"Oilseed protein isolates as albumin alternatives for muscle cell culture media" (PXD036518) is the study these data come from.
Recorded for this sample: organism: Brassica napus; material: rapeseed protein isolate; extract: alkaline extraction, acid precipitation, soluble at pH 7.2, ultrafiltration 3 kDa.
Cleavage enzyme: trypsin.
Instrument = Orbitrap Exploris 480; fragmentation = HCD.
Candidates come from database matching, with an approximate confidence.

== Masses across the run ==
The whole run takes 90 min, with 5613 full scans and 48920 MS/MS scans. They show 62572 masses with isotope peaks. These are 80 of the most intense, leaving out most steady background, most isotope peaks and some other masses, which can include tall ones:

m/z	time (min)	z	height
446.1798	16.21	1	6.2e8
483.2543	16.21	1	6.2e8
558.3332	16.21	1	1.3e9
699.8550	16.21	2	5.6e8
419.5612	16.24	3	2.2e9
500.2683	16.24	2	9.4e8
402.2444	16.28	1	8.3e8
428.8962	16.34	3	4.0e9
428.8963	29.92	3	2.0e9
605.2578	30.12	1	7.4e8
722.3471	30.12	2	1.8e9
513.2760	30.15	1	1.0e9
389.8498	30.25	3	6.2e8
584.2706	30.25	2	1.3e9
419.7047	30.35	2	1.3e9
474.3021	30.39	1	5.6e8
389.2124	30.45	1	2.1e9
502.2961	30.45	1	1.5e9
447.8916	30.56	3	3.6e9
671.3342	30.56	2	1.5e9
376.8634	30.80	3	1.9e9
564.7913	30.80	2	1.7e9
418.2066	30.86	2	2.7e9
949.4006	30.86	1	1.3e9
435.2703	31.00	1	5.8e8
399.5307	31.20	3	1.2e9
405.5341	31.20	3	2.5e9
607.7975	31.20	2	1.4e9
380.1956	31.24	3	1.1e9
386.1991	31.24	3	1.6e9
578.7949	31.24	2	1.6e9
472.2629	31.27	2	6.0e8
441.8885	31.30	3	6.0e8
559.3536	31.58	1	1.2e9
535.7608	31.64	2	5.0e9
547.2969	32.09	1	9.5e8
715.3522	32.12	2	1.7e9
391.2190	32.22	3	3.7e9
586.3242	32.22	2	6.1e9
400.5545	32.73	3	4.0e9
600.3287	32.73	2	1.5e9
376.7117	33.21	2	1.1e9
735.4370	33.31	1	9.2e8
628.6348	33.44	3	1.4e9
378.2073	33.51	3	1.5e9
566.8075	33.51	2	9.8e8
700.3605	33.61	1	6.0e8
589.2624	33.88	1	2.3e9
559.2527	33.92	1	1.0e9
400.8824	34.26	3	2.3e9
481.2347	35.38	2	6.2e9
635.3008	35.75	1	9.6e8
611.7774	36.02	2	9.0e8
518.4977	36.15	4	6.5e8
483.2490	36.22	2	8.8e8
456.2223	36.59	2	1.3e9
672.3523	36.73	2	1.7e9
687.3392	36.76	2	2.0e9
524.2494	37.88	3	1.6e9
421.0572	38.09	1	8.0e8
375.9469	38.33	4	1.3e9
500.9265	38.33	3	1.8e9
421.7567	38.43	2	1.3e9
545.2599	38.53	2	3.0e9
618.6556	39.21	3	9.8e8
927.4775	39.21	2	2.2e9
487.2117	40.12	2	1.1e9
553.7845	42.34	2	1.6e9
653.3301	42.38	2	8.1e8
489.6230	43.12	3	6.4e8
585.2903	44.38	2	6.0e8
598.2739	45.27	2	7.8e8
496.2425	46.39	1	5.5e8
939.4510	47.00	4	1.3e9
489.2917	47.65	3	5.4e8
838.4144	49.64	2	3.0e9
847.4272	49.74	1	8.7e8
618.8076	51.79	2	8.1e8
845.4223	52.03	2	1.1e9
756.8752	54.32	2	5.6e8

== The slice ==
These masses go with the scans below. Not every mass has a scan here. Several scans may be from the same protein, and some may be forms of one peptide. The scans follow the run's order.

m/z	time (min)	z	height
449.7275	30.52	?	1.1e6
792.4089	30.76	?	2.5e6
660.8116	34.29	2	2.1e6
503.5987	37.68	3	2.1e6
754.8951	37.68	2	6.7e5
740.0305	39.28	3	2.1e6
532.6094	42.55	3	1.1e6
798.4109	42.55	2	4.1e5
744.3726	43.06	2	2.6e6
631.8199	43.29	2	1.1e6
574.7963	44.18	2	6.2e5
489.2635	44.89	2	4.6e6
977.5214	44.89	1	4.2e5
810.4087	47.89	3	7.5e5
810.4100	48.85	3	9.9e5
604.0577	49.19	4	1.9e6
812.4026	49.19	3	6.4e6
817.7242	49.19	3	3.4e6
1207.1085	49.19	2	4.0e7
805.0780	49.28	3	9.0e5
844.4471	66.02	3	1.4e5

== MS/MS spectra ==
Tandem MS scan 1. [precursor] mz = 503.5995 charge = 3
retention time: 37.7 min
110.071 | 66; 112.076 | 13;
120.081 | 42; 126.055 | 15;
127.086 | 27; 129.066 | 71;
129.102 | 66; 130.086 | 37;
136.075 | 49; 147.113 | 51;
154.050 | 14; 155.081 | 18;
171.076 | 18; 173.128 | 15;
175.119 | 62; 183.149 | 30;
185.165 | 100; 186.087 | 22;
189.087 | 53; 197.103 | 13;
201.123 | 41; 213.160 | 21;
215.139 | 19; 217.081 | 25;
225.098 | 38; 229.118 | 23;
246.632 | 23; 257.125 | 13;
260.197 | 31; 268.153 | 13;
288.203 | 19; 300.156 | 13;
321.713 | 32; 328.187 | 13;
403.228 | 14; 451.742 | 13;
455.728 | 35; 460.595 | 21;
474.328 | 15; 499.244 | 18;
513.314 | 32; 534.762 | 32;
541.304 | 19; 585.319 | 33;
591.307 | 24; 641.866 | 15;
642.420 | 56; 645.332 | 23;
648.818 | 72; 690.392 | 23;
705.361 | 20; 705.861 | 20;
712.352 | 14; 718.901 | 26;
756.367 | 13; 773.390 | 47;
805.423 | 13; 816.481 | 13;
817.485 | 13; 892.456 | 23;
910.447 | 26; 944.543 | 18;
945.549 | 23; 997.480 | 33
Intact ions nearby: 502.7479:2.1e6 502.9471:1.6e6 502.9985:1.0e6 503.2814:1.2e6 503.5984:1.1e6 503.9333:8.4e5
Assigned peaks: 110.071 immonium H, 175.119 y1, 185.165 a2, 213.160 b2, 300.156 int. DLA, 328.187 b3, 403.228 y3, 455.728 y7^2, 499.244 y8^2, 534.762 y9^2, 591.307 y10^2, 645.332 y5, 648.818 y11^2, 705.361 y12^2, 705.861 y12^2 M+1, 756.367 y6-17, 773.390 y6, 910.447 y7, 997.480 y8
Leading candidate: VLDLASHQNQLDR
Chance of being right: 99%

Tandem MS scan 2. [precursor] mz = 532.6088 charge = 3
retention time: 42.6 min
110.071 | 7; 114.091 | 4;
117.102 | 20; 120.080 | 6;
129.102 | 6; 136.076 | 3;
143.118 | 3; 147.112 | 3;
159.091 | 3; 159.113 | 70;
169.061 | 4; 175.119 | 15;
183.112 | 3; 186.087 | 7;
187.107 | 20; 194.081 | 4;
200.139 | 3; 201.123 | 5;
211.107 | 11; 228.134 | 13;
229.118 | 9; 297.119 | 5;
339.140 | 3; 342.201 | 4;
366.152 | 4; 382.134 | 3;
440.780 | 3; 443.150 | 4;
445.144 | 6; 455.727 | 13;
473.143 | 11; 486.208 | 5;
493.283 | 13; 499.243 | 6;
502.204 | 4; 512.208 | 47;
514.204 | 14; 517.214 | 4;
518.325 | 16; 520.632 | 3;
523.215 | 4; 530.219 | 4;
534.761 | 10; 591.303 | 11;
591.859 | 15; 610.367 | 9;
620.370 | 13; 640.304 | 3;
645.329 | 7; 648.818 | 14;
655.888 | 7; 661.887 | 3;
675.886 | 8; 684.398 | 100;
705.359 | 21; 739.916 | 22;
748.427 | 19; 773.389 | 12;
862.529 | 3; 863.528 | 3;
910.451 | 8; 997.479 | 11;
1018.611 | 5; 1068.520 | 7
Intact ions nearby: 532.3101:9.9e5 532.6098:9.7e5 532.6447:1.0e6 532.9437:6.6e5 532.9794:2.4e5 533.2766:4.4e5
Against scan 1, the neutral mass is about 87.03 Da heavier. Recurring here: scan 1's y7, y7^2, y8, y8^2, y9^2, y10^2, y11^2 and y12^2.
Assigned peaks: 110.071 immonium H, 159.113 a2, 175.119 y1, 187.107 b2, 342.201 int. LDL, 455.727 y7^2, 499.243 y8^2, 534.761 y9^2, 591.303 y10^2, 640.304 y11-17^2, 645.329 y5, 648.818 y11^2, 705.359 y12^2, 773.389 y6, 910.451 y7, 997.479 y8, 1068.520 y9
Leading candidate: SVLDLASHQNQLDR
Chance of being right: 99%

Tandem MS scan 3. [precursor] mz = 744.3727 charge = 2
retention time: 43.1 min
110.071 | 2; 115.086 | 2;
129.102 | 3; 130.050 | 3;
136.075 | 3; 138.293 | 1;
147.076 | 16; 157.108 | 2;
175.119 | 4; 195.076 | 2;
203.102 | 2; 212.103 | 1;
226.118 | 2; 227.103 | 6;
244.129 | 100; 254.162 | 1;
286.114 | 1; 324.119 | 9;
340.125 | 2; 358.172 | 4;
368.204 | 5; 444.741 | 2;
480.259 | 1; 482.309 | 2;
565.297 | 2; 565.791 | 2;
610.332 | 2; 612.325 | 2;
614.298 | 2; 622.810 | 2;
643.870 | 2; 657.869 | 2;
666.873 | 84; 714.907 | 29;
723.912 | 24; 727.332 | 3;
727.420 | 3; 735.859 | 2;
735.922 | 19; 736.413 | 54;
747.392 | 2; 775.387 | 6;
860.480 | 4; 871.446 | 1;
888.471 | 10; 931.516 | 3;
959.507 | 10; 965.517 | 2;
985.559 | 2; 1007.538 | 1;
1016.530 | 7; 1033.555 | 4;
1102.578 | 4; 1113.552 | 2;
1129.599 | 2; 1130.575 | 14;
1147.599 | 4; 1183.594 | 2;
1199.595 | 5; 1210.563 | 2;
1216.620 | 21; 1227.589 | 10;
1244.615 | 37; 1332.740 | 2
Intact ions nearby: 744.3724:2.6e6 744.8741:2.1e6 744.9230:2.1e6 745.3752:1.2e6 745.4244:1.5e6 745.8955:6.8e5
Assigned peaks: 130.050 y1-17, 136.075 immonium Y, 147.076 y1, 195.076 b2-17, 212.103 b2, 226.118 y2-18, 227.103 y2-17, 244.129 y2, 254.162 int. PR, 286.114 int. GNN, 358.172 y3, 368.204 b3, 444.741 b7^2, 480.259 b8^2, 565.791 b10^2, 612.325 b5, 614.298 b11-17^2, 622.810 b11^2, 735.859 precursor-17^2, 747.392 a6, 775.387 b6, 860.480 a7, 871.446 b7-17, 888.471 b7, 931.516 a8, 959.507 b8, 1016.530 b9, 1102.578 a10, 1113.552 b10-17, 1130.575 b10, 1216.620 a11, 1227.589 b11-17, 1244.615 b11
Leading candidate: NPRPFYLAGNNPQ
Chance of being right: 99%

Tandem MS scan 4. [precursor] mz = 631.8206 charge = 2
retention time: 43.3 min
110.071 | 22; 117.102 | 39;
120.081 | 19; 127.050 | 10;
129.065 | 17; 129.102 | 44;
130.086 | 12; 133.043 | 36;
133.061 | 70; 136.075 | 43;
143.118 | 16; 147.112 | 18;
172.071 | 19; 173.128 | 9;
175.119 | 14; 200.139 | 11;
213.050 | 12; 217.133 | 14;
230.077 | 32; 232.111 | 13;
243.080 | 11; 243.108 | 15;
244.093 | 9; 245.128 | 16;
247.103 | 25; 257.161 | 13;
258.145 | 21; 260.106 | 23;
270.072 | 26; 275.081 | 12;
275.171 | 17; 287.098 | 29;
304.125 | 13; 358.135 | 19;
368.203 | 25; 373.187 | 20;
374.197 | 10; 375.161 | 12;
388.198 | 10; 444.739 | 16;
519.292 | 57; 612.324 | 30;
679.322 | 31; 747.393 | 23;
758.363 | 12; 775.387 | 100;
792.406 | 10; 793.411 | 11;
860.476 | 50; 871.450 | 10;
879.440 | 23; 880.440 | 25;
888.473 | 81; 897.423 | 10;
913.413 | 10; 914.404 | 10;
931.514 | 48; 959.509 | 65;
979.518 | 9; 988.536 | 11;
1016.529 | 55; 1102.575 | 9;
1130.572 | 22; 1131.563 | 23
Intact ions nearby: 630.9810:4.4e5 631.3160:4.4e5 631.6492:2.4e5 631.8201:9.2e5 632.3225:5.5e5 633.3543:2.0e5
Compared with scan 3, the neutral mass is about 225.10 Da lighter. Recurring here: that scan's b3, b5, b6, b7, b7^2, b8, b9 and b10.
Assigned peaks: 120.081 immonium F, 129.065 int. AG, 133.061 y1, 136.075 immonium Y, 172.071 int. GN, 217.133 int. PF-28, 230.077 y2-17, 243.108 int. AGN, 245.128 int. PF, 247.103 y2, 287.098 y3-17, 304.125 y3, 358.135 y4-17, 368.203 b3, 375.161 y4, 388.198 b6^2, 444.739 b7^2, 612.324 b5, 747.393 a6, 758.363 b6-17, 775.387 b6, 860.476 a7, 871.450 b7-17, 888.473 b7, 931.514 a8, 959.509 b8, 988.536 a9, 1016.529 b9, 1102.575 a10, 1130.572 b10, 1131.563 y10-17
Leading candidate: NPRPFYLAGNN
Chance of being right: 99%

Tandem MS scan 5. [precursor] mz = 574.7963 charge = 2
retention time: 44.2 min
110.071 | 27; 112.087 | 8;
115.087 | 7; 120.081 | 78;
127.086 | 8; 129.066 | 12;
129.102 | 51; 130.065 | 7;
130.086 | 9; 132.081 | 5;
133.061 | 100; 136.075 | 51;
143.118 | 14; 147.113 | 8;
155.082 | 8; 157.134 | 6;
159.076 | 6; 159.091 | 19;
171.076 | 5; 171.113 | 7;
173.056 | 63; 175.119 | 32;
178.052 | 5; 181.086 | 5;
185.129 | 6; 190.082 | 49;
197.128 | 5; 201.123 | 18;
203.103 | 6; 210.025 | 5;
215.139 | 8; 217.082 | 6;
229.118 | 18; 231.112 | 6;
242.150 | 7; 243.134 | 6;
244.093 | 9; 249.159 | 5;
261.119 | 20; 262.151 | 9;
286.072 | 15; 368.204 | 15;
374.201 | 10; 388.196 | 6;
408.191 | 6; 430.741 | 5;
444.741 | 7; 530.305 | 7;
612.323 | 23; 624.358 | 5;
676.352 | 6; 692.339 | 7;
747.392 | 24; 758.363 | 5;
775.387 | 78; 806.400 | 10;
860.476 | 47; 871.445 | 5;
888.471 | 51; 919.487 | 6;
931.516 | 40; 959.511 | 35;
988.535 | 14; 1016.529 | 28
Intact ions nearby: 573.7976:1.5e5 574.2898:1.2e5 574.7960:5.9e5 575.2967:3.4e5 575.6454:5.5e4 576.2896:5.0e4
Against scan 4, the neutral mass is about 114.05 Da lighter. The peaks in common include that scan's b5, b6, b6^2, b7, b7^2, b8, b9 and y1. Moved by the same mass: scan 4's y3 to 190.082 (y2 here), y4 to 261.119 (y3 here).
Assigned peaks: 112.087 immonium R-17, 120.081 immonium F, 129.066 int. AG, 133.061 y1, 136.075 immonium Y, 157.134 int. LA-28, 173.056 y2-17, 185.129 int. LA, 190.082 y2, 242.150 int. LAG, 244.093 y3-17, 261.119 y3, 368.204 b3, 374.201 y4, 388.196 b6^2, 408.191 int. PFY, 444.741 b7^2, 612.323 b5, 747.392 a6, 758.363 b6-17, 775.387 b6, 860.476 a7, 871.445 b7-17, 888.471 b7, 931.516 a8, 959.511 b8, 988.535 a9, 1016.529 b9
Leading candidate: NPRPFYLAGN
Chance of being right: 99%

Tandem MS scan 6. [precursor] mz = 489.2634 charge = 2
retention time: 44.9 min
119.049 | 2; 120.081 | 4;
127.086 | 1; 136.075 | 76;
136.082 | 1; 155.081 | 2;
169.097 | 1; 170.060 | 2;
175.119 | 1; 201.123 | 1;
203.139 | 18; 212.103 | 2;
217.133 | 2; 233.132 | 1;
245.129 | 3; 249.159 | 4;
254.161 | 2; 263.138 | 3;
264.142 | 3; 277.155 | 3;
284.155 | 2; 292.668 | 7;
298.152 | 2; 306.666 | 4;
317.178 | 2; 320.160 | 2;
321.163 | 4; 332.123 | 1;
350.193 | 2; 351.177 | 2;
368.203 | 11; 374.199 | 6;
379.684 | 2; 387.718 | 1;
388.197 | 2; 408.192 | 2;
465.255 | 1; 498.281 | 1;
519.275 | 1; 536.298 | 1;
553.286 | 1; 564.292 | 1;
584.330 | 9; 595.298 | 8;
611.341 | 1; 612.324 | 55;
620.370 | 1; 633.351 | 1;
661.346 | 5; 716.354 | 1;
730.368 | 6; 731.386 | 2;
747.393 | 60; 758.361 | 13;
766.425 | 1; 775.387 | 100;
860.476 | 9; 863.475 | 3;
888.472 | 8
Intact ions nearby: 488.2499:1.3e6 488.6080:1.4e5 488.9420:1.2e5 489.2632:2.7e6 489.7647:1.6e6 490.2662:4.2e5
Compared with scan 5, the neutral mass is about 171.07 Da lighter. Shared peaks include scan 5's b3, b5, b6, b6^2 and b7. Moved by the same mass: that scan's y4 to 203.139 (y2 here).
Assigned peaks: 120.081 immonium F, 136.075 immonium Y, 203.139 y2, 212.103 b2, 217.133 int. PF-28, 233.132 b4^2, 245.129 int. PF, 249.159 int. YL-28, 254.161 int. PR, 277.155 int. YL, 298.152 b5-17^2, 306.666 b5^2, 350.193 b3-18, 351.177 b3-17, 368.203 b3, 379.684 b6-17^2, 388.197 b6^2, 408.192 int. PFY, 465.255 b4, 498.281 int. PRPF, 564.292 int. RPFY, 584.330 a5, 595.298 b5-17, 612.324 b5, 661.346 int. PRPFY, 747.393 a6, 758.361 b6-17, 766.425 y6, 775.387 b6, 860.476 a7, 863.475 y7, 888.472 b7
Leading candidate: NPRPFYLA
Chance of being right: 99%

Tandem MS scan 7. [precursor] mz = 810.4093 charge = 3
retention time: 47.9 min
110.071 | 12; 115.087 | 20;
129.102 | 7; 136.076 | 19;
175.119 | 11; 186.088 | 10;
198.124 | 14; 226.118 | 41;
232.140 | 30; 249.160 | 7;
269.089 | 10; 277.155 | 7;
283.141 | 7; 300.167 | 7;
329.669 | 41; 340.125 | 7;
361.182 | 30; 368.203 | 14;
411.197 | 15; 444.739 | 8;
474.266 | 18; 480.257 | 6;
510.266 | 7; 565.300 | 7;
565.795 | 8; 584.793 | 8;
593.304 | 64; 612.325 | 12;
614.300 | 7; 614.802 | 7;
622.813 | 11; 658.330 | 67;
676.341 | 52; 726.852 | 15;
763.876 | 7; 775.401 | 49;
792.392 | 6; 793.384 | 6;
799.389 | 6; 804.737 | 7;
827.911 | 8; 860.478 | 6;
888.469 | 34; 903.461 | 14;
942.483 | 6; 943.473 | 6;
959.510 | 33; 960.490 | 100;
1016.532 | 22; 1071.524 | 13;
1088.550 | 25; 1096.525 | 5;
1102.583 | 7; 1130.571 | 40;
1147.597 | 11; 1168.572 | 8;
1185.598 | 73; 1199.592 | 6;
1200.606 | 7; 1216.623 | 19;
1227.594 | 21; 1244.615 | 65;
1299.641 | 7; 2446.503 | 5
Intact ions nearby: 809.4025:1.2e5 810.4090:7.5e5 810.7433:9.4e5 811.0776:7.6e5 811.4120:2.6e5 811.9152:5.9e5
Against scan 3, this peptide measures about 941.48 Da heavier. Recurring here: scan 3's b7^2, b8, b8^2, b9, b10, b10^2, b11 and b11^2. Shifted by that mass: scan 3's y1 to 1088.550 (y9 here), y2 to 1185.598 (y10 here), y3 to 1299.641 (y11 here).
Assigned peaks: 136.076 immonium Y, 175.119 y1, 186.088 int. QG, 198.124 int. PQ-28, 226.118 int. PQ, 232.140 y2, 249.160 int. YL-28, 277.155 int. YL, 283.141 int. PQG, 329.669 y5-18^2, 361.182 y3, 368.203 b3, 411.197 int. PQGQ, 444.739 b7^2, 474.266 y4, 480.257 b8^2, 510.266 int. PQGQV, 565.795 b10^2, 584.793 y10-17^2, 593.304 y10^2, 612.325 b5, 614.300 b11-17^2, 614.802 b11-17^2 M+1, 622.813 b11^2, 658.330 y5-18, 676.341 y5, 726.852 b13-17^2, 763.876 b14^2, 804.737 precursor-17^3, 827.911 b15^2, 860.478 a7, 888.469 b7, 903.461 y7, 942.483 b8-17, 959.510 b8, 960.490 y8, 1016.532 b9, 1071.524 y9-17, 1088.550 y9, 1102.583 a10, 1130.571 b10, 1168.572 y10-17, 1185.598 y10, 1216.623 a11, 1227.594 b11-17, 1244.615 b11, 1299.641 y11
Leading candidate: NPRPFYLAGNNPQGQVW[+15.9949]IEGR
Chance of being right: 90%

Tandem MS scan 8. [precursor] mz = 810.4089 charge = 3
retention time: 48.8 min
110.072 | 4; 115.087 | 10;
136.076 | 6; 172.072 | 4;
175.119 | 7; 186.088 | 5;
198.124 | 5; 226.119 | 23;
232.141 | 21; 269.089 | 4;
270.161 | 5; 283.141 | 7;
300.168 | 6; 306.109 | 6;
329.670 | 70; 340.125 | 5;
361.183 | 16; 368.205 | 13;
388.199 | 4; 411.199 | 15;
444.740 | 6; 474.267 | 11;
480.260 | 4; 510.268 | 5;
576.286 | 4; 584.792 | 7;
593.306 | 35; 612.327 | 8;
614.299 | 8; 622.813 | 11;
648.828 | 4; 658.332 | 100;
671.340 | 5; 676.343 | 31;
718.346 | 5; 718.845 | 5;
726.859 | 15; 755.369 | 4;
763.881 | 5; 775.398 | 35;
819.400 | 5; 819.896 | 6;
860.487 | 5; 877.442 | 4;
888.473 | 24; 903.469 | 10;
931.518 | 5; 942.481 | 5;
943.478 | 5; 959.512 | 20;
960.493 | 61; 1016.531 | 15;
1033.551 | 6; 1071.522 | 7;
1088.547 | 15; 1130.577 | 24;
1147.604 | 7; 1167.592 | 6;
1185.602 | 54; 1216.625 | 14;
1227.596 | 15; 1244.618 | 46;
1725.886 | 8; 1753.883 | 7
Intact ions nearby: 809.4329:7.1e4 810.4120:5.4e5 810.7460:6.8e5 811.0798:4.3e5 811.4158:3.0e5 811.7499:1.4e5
The same precursor as scan 7. Shared peaks include that scan's y3, y4, y5, y7, y8, y9, y10 and y10^2.
Assigned peaks: 136.076 immonium Y, 172.072 int. GN, 175.119 y1, 186.088 int. QG, 198.124 int. PQ-28, 226.119 int. PQ, 232.141 y2, 283.141 int. PQG, 329.670 y5-18^2, 361.183 y3, 368.205 b3, 388.199 b6^2, 411.199 int. PQGQ, 444.740 b7^2, 474.267 y4, 480.260 b8^2, 510.268 int. PQGQV, 584.792 y10-17^2, 593.306 y10^2, 612.327 b5, 614.299 b11-17^2, 622.813 b11^2, 658.332 y5-18, 671.340 b12^2, 676.343 y5, 726.859 b13-17^2, 755.369 b14-17^2, 763.881 b14^2, 775.398 b6, 819.400 b15-17^2, 819.896 b15-17^2 M+1, 877.442 b16^2, 888.473 b7, 903.469 y7, 931.518 a8, 942.481 b8-17, 943.478 b8-17 M+1, 959.512 b8, 960.493 y8, 1016.531 b9, 1071.522 y9-17, 1088.547 y9, 1130.577 b10, 1167.592 y10-18, 1185.602 y10, 1216.625 a11, 1227.596 b11-17, 1244.618 b11, 1725.886 a16, 1753.883 b16
Leading candidate: NPRPFYLAGNNPQGQVW[+15.9949]IEGR
Chance of being right: 90%

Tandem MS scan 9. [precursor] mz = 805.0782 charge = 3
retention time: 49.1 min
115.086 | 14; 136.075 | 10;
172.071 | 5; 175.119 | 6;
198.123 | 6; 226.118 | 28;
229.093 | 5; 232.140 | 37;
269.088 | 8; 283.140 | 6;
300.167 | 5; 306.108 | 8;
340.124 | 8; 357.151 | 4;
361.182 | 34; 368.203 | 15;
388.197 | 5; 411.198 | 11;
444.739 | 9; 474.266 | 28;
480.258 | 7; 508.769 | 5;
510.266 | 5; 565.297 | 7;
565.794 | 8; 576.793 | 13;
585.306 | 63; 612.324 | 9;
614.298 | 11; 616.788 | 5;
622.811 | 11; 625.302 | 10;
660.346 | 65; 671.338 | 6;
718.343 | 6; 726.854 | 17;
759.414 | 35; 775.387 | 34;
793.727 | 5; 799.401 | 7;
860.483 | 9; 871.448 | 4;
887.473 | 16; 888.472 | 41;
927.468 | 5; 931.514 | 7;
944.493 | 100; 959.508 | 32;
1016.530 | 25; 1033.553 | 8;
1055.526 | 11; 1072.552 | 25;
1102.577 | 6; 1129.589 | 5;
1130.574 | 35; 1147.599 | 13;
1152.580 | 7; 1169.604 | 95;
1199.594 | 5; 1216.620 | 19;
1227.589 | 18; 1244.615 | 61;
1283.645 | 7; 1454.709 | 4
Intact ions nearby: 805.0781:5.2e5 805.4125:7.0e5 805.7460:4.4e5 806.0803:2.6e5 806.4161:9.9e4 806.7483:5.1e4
Against scan 8, the neutral mass is about 15.99 Da lighter. The peaks in common include that scan's b10, b11, b11^2, b12^2, y1, y2, y3 and y4. Shifted by that mass: that scan's y5 to 660.346, y7 to 887.473, y8 to 944.493, y9 to 1072.552, y10 to 1169.604.
Assigned peaks: 136.075 immonium Y, 172.071 int. GN, 175.119 y1, 198.123 int. PQ-28, 226.118 int. PQ, 229.093 int. NN, 232.140 y2, 283.140 int. PQG, 357.151 int. AGNN, 361.182 y3, 368.203 b3, 388.197 b6^2, 411.198 int. PQGQ, 444.739 b7^2, 474.266 y4, 480.258 b8^2, 508.769 b9^2, 510.266 int. PQGQV, 565.794 b10^2, 576.793 y10-17^2, 585.306 y10^2, 612.324 b5, 614.298 b11-17^2, 622.811 b11^2, 660.346 y5, 671.338 b12^2, 726.854 b13-17^2, 759.414 y6, 775.387 b6, 799.401 precursor-17^3, 871.448 b7-17, 887.473 y7, 888.472 b7, 927.468 y8-17, 931.514 a8, 944.493 y8, 959.508 b8, 1016.530 b9, 1055.526 y9-17, 1072.552 y9, 1102.577 a10, 1130.574 b10, 1152.580 y10-17, 1169.604 y10, 1216.620 a11, 1227.589 b11-17, 1244.615 b11, 1283.645 y11, 1454.709 y13
Leading candidate: NPRPFYLAGNNPQGQVWIEGR
Chance of being right: 99%

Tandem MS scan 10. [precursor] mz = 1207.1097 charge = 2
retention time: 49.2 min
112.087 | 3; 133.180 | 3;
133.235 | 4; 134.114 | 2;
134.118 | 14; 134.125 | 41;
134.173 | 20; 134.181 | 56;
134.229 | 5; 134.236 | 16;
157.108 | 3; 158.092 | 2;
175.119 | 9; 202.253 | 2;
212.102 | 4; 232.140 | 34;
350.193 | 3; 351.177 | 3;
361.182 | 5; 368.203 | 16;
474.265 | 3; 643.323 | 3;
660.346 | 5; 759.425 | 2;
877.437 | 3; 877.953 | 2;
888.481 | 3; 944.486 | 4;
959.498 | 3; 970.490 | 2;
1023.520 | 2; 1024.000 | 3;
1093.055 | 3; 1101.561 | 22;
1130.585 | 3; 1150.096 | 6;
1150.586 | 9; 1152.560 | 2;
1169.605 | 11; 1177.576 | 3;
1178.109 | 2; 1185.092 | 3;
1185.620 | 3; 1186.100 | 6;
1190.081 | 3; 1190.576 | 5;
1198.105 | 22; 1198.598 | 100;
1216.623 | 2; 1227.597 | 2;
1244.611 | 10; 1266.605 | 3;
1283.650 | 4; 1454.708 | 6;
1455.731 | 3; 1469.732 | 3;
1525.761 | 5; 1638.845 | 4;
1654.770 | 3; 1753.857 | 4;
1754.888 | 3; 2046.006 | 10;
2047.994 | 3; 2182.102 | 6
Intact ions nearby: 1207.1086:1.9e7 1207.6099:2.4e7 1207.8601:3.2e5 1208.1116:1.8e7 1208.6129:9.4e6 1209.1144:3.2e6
The same neutral mass as scan 9, in a different charge state and at about the same time. The peaks in common include that scan's y3, y4, y5, y6, y8, y10, y11 and y13.
Assigned peaks: 112.087 immonium R-17, 157.108 y1-18, 158.092 y1-17, 175.119 y1, 212.102 b2, 232.140 y2, 350.193 b3-18, 351.177 b3-17, 361.182 y3, 368.203 b3, 474.265 y4, 643.323 y5-17, 660.346 y5, 759.425 y6, 877.437 b16^2, 888.481 b7, 944.486 y8, 959.498 b8, 970.490 b17^2, 1023.520 y18^2, 1093.055 y19-17^2, 1101.561 y19^2, 1130.585 b10, 1150.096 y20^2, 1152.560 y10-17, 1169.605 y10, 1198.105 precursor-18^2, 1198.598 precursor-17^2, 1216.623 a11, 1227.597 b11-17, 1244.611 b11, 1266.605 y11-17, 1283.650 y11, 1454.708 y13, 1469.732 b13, 1525.761 y14, 1638.845 y15, 1753.857 b16, 2046.006 y18, 2182.102 b19
Leading candidate: NPRPFYLAGNNPQGQVWIEGR
Chance of being right: 99%

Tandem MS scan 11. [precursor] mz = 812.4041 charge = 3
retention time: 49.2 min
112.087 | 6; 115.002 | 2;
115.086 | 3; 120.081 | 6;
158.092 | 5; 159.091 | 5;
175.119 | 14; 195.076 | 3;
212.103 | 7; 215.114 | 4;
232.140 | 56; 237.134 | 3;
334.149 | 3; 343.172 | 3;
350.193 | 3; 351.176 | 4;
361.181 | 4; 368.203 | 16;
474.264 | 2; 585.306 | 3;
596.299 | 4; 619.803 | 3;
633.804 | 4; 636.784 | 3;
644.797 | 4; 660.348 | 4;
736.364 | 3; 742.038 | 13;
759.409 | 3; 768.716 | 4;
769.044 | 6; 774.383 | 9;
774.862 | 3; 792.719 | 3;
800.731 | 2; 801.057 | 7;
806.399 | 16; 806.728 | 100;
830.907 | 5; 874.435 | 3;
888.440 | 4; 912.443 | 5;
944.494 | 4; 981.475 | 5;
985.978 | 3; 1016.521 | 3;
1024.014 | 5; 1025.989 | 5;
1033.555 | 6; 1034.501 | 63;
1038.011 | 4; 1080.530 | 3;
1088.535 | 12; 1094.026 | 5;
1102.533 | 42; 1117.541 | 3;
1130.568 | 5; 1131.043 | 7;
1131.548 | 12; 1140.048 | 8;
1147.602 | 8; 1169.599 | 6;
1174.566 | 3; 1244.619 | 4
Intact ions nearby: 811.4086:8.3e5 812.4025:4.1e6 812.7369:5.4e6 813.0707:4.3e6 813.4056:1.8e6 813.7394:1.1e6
Assigned peaks: none made
Leading candidate: no confident match

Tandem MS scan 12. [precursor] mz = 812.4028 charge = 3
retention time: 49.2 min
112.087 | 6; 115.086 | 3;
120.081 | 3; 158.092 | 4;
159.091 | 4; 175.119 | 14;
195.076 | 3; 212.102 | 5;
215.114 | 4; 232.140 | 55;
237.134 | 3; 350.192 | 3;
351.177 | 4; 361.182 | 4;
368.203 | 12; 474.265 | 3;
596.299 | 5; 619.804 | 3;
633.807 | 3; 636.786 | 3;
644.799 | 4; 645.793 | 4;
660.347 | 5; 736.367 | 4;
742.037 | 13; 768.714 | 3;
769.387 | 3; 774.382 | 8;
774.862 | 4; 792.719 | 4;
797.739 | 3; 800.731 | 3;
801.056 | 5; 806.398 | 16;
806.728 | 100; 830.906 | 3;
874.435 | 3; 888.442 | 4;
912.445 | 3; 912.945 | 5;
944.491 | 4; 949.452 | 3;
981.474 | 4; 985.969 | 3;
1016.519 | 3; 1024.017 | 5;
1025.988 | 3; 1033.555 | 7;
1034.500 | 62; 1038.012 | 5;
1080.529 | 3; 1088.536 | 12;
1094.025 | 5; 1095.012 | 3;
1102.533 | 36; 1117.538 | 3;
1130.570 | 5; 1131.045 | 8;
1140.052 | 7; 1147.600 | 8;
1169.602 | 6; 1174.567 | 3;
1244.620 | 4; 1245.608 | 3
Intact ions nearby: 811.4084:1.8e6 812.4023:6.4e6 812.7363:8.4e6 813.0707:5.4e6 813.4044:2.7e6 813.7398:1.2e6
Assigned peaks: none made
Leading candidate: unknown

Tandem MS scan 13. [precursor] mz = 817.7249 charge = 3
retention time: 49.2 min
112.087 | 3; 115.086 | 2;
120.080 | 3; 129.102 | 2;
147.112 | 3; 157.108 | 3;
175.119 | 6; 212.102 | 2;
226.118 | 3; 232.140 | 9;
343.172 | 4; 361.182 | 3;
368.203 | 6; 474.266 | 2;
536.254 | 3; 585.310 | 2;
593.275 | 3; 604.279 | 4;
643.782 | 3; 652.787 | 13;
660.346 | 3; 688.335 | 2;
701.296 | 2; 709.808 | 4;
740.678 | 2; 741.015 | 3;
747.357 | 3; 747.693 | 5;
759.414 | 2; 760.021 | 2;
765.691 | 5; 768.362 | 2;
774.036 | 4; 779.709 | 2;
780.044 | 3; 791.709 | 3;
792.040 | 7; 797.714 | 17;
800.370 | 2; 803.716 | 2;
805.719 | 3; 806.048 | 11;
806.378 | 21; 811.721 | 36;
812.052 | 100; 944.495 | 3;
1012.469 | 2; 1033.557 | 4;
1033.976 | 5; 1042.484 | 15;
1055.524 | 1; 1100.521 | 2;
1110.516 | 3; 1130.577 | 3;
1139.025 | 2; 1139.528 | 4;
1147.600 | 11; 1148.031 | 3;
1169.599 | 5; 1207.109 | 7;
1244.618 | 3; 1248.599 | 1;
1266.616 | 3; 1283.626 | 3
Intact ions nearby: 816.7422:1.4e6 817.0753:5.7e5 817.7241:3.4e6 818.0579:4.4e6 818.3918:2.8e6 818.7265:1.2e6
Assigned peaks: none made
Leading candidate: no confident match

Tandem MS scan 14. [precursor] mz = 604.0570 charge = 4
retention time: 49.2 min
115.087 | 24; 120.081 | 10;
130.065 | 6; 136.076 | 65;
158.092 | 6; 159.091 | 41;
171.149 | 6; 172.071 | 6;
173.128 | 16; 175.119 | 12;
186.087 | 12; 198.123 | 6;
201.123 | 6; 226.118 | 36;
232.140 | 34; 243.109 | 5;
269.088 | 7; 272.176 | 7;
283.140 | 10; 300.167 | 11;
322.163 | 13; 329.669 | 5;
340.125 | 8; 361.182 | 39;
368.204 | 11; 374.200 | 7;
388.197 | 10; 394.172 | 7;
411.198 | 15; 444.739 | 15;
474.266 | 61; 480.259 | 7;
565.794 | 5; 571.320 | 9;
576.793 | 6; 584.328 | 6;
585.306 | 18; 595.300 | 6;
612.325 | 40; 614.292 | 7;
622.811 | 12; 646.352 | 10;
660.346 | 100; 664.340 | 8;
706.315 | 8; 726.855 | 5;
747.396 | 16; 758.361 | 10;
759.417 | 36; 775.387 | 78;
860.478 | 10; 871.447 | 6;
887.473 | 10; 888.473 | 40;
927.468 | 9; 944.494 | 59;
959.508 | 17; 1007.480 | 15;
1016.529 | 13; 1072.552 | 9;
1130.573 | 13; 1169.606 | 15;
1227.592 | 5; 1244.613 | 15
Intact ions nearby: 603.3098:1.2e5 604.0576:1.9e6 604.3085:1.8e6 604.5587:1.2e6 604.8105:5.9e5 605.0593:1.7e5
The same neutral mass as scan 10, in a different charge state and at about the same time. Recurring here: that scan's y1, y2, y3, y4, y5, y6, y8 and y10.
Assigned peaks: 120.081 immonium F, 136.076 immonium Y, 158.092 y1-17, 159.091 immonium W, 172.071 int. GN, 175.119 y1, 186.087 int. QG, 198.123 int. PQ-28, 226.118 int. PQ, 232.140 y2, 243.109 int. AGN, 283.140 int. PQG, 322.163 y5-17^2, 361.182 y3, 368.204 b3, 388.197 b6^2, 411.198 int. PQGQ, 444.739 b7^2, 474.266 y4, 480.259 b8^2, 565.794 b10^2, 576.793 y10-17^2, 584.328 a5, 585.306 y10^2, 595.300 b5-17, 612.325 b5, 614.292 b11-17^2, 622.811 b11^2, 660.346 y5, 726.855 b13-17^2, 747.396 a6, 758.361 b6-17, 759.417 y6, 775.387 b6, 860.478 a7, 871.447 b7-17, 887.473 y7, 888.473 b7, 927.468 y8-17, 944.494 y8, 959.508 b8, 1016.529 b9, 1072.552 y9, 1130.573 b10, 1169.606 y10, 1227.592 b11-17, 1244.613 b11
Leading candidate: NPRPFYLAGNNPQGQVWIEGR
Chance of being right: 99%

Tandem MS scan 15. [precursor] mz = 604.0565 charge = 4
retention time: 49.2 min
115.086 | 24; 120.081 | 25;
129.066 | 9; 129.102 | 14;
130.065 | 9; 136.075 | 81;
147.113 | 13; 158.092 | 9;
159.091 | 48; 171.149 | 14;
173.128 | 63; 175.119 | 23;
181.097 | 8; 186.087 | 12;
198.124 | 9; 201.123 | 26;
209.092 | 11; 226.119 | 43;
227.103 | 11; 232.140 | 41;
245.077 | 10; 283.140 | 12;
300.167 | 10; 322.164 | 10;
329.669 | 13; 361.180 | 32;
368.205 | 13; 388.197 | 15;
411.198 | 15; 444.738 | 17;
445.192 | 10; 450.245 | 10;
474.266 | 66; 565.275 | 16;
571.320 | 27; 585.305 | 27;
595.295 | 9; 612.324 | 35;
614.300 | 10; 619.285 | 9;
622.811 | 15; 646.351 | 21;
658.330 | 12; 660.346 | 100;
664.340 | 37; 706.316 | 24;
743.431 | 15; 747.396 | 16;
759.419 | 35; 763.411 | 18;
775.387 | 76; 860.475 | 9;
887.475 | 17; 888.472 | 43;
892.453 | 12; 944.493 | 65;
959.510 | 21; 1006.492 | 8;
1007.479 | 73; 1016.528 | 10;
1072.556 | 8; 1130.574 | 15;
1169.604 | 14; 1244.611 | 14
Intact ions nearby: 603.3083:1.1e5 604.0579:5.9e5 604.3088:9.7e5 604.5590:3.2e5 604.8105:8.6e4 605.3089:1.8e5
Same precursor as scan 14 and at about the same time. Shared peaks include that scan's y4, y5, y6, y7, y8, y9, y10 and y10^2.
Assigned peaks: 120.081 immonium F, 129.066 int. AG, 136.075 immonium Y, 158.092 y1-17, 159.091 immonium W, 175.119 y1, 181.097 y3^2, 186.087 int. QG, 198.124 int. PQ-28, 226.119 int. PQ, 232.140 y2, 283.140 int. PQG, 322.164 y5-17^2, 361.180 y3, 368.205 b3, 388.197 b6^2, 411.198 int. PQGQ, 444.738 b7^2, 474.266 y4, 585.305 y10^2, 595.295 b5-17, 612.324 b5, 614.300 b11-17^2, 622.811 b11^2, 660.346 y5, 747.396 a6, 759.419 y6, 775.387 b6, 860.475 a7, 887.475 y7, 888.472 b7, 892.453 y16-18^2, 944.493 y8, 959.510 b8, 1016.528 b9, 1072.556 y9, 1130.574 b10, 1169.604 y10, 1244.611 b11
Leading candidate: NPRPFYLAGNNPQGQVWIEGR
Chance of being right: 99%

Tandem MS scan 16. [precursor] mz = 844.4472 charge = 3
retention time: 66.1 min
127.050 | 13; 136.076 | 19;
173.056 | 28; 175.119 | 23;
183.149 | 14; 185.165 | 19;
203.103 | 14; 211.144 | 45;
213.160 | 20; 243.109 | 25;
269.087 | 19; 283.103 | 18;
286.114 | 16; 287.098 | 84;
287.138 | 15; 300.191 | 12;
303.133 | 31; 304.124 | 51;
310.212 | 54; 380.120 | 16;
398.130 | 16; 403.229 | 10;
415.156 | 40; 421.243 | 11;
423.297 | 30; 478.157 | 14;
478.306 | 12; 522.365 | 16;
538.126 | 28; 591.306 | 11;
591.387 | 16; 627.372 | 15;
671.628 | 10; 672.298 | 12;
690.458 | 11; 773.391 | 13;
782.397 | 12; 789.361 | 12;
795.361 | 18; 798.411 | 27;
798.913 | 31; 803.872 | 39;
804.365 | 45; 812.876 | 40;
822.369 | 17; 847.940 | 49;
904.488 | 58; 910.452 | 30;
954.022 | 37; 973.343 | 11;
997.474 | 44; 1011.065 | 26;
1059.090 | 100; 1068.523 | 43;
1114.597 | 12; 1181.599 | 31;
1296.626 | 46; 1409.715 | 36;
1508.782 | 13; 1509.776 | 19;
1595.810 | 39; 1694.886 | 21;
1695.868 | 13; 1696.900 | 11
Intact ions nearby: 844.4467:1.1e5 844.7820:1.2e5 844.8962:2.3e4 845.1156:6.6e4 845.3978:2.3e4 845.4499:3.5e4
Compared with scan 2, the neutral mass is about 935.52 Da heavier. Shared peaks include scan 2's y1, y6, y7, y8, y9 and y10^2.
Assigned peaks: 173.056 b2, 175.119 y1, 183.149 int. PL-28, 185.165 int. LV-28, 211.144 int. PL, 213.160 int. LV, 243.109 int. NQ, 269.087 b3-18, 287.098 b3, 300.191 int. IVS, 310.212 int. PLV, 398.130 b4-17, 403.229 y3, 415.156 b4, 423.297 int. PLVI, 522.365 int. PLVIV, 591.306 y10^2, 773.391 y6, 798.411 y14^2, 798.913 y14^2 M+1, 847.940 y15^2, 904.488 y16^2, 910.452 y7, 954.022 y17^2, 997.474 y8, 1059.090 y19^2, 1068.523 y9, 1114.597 y20-17^2, 1181.599 y10, 1296.626 y11, 1409.715 y12, 1508.782 y13, 1509.776 y13 M+1, 1595.810 y14, 1694.886 y15
Leading candidate: DGNQPLVIVSVLDLASHQNQLDR
Chance of being right: 99%

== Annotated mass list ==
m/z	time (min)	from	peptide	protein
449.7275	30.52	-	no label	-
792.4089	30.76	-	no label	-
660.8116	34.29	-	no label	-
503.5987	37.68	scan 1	VLDLASHQNQLDR	CRUA (or a close relative)
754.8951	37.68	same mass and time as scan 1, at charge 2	VLDLASHQNQLDR	CRUA (or a close relative)
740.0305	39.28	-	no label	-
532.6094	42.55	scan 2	SVLDLASHQNQLDR	CRUA (or a close relative)
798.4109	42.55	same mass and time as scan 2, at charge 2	SVLDLASHQNQLDR	CRUA (or a close relative)
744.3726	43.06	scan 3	NPRPFYLAGNNPQ	CRUA (or a close relative)
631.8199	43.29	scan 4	NPRPFYLAGNN	CRUA (or a close relative)
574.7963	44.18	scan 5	NPRPFYLAGN	CRUA (or a close relative)
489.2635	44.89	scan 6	NPRPFYLA	CRUA (or a close relative)
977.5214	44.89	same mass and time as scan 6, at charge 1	NPRPFYLA	CRUA (or a close relative)
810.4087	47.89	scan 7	NPRPFYLAGNNPQGQVW[+15.9949]IEGR	CRUA (or a close relative)
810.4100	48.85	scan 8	NPRPFYLAGNNPQGQVW[+15.9949]IEGR	CRUA (or a close relative)
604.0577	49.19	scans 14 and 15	NPRPFYLAGNNPQGQVWIEGR	CRUA (or a close relative)
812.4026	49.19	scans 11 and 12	no label	-
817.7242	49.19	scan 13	no label	-
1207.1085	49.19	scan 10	NPRPFYLAGNNPQGQVWIEGR	CRUA (or a close relative)
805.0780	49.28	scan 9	NPRPFYLAGNNPQGQVWIEGR	CRUA (or a close relative)
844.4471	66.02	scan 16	DGNQPLVIVSVLDLASHQNQLDR	CRUA (or a close relative)

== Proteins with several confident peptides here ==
- Scans 1, 2, 3, 4, 5, 6, 7, 8, 9, 10, 14, 15 and 16: 8 peptides of Cruciferin (CRUA, P11090). These scans cover residues 190-233 of its 488 residues. Each could also come from a close relative.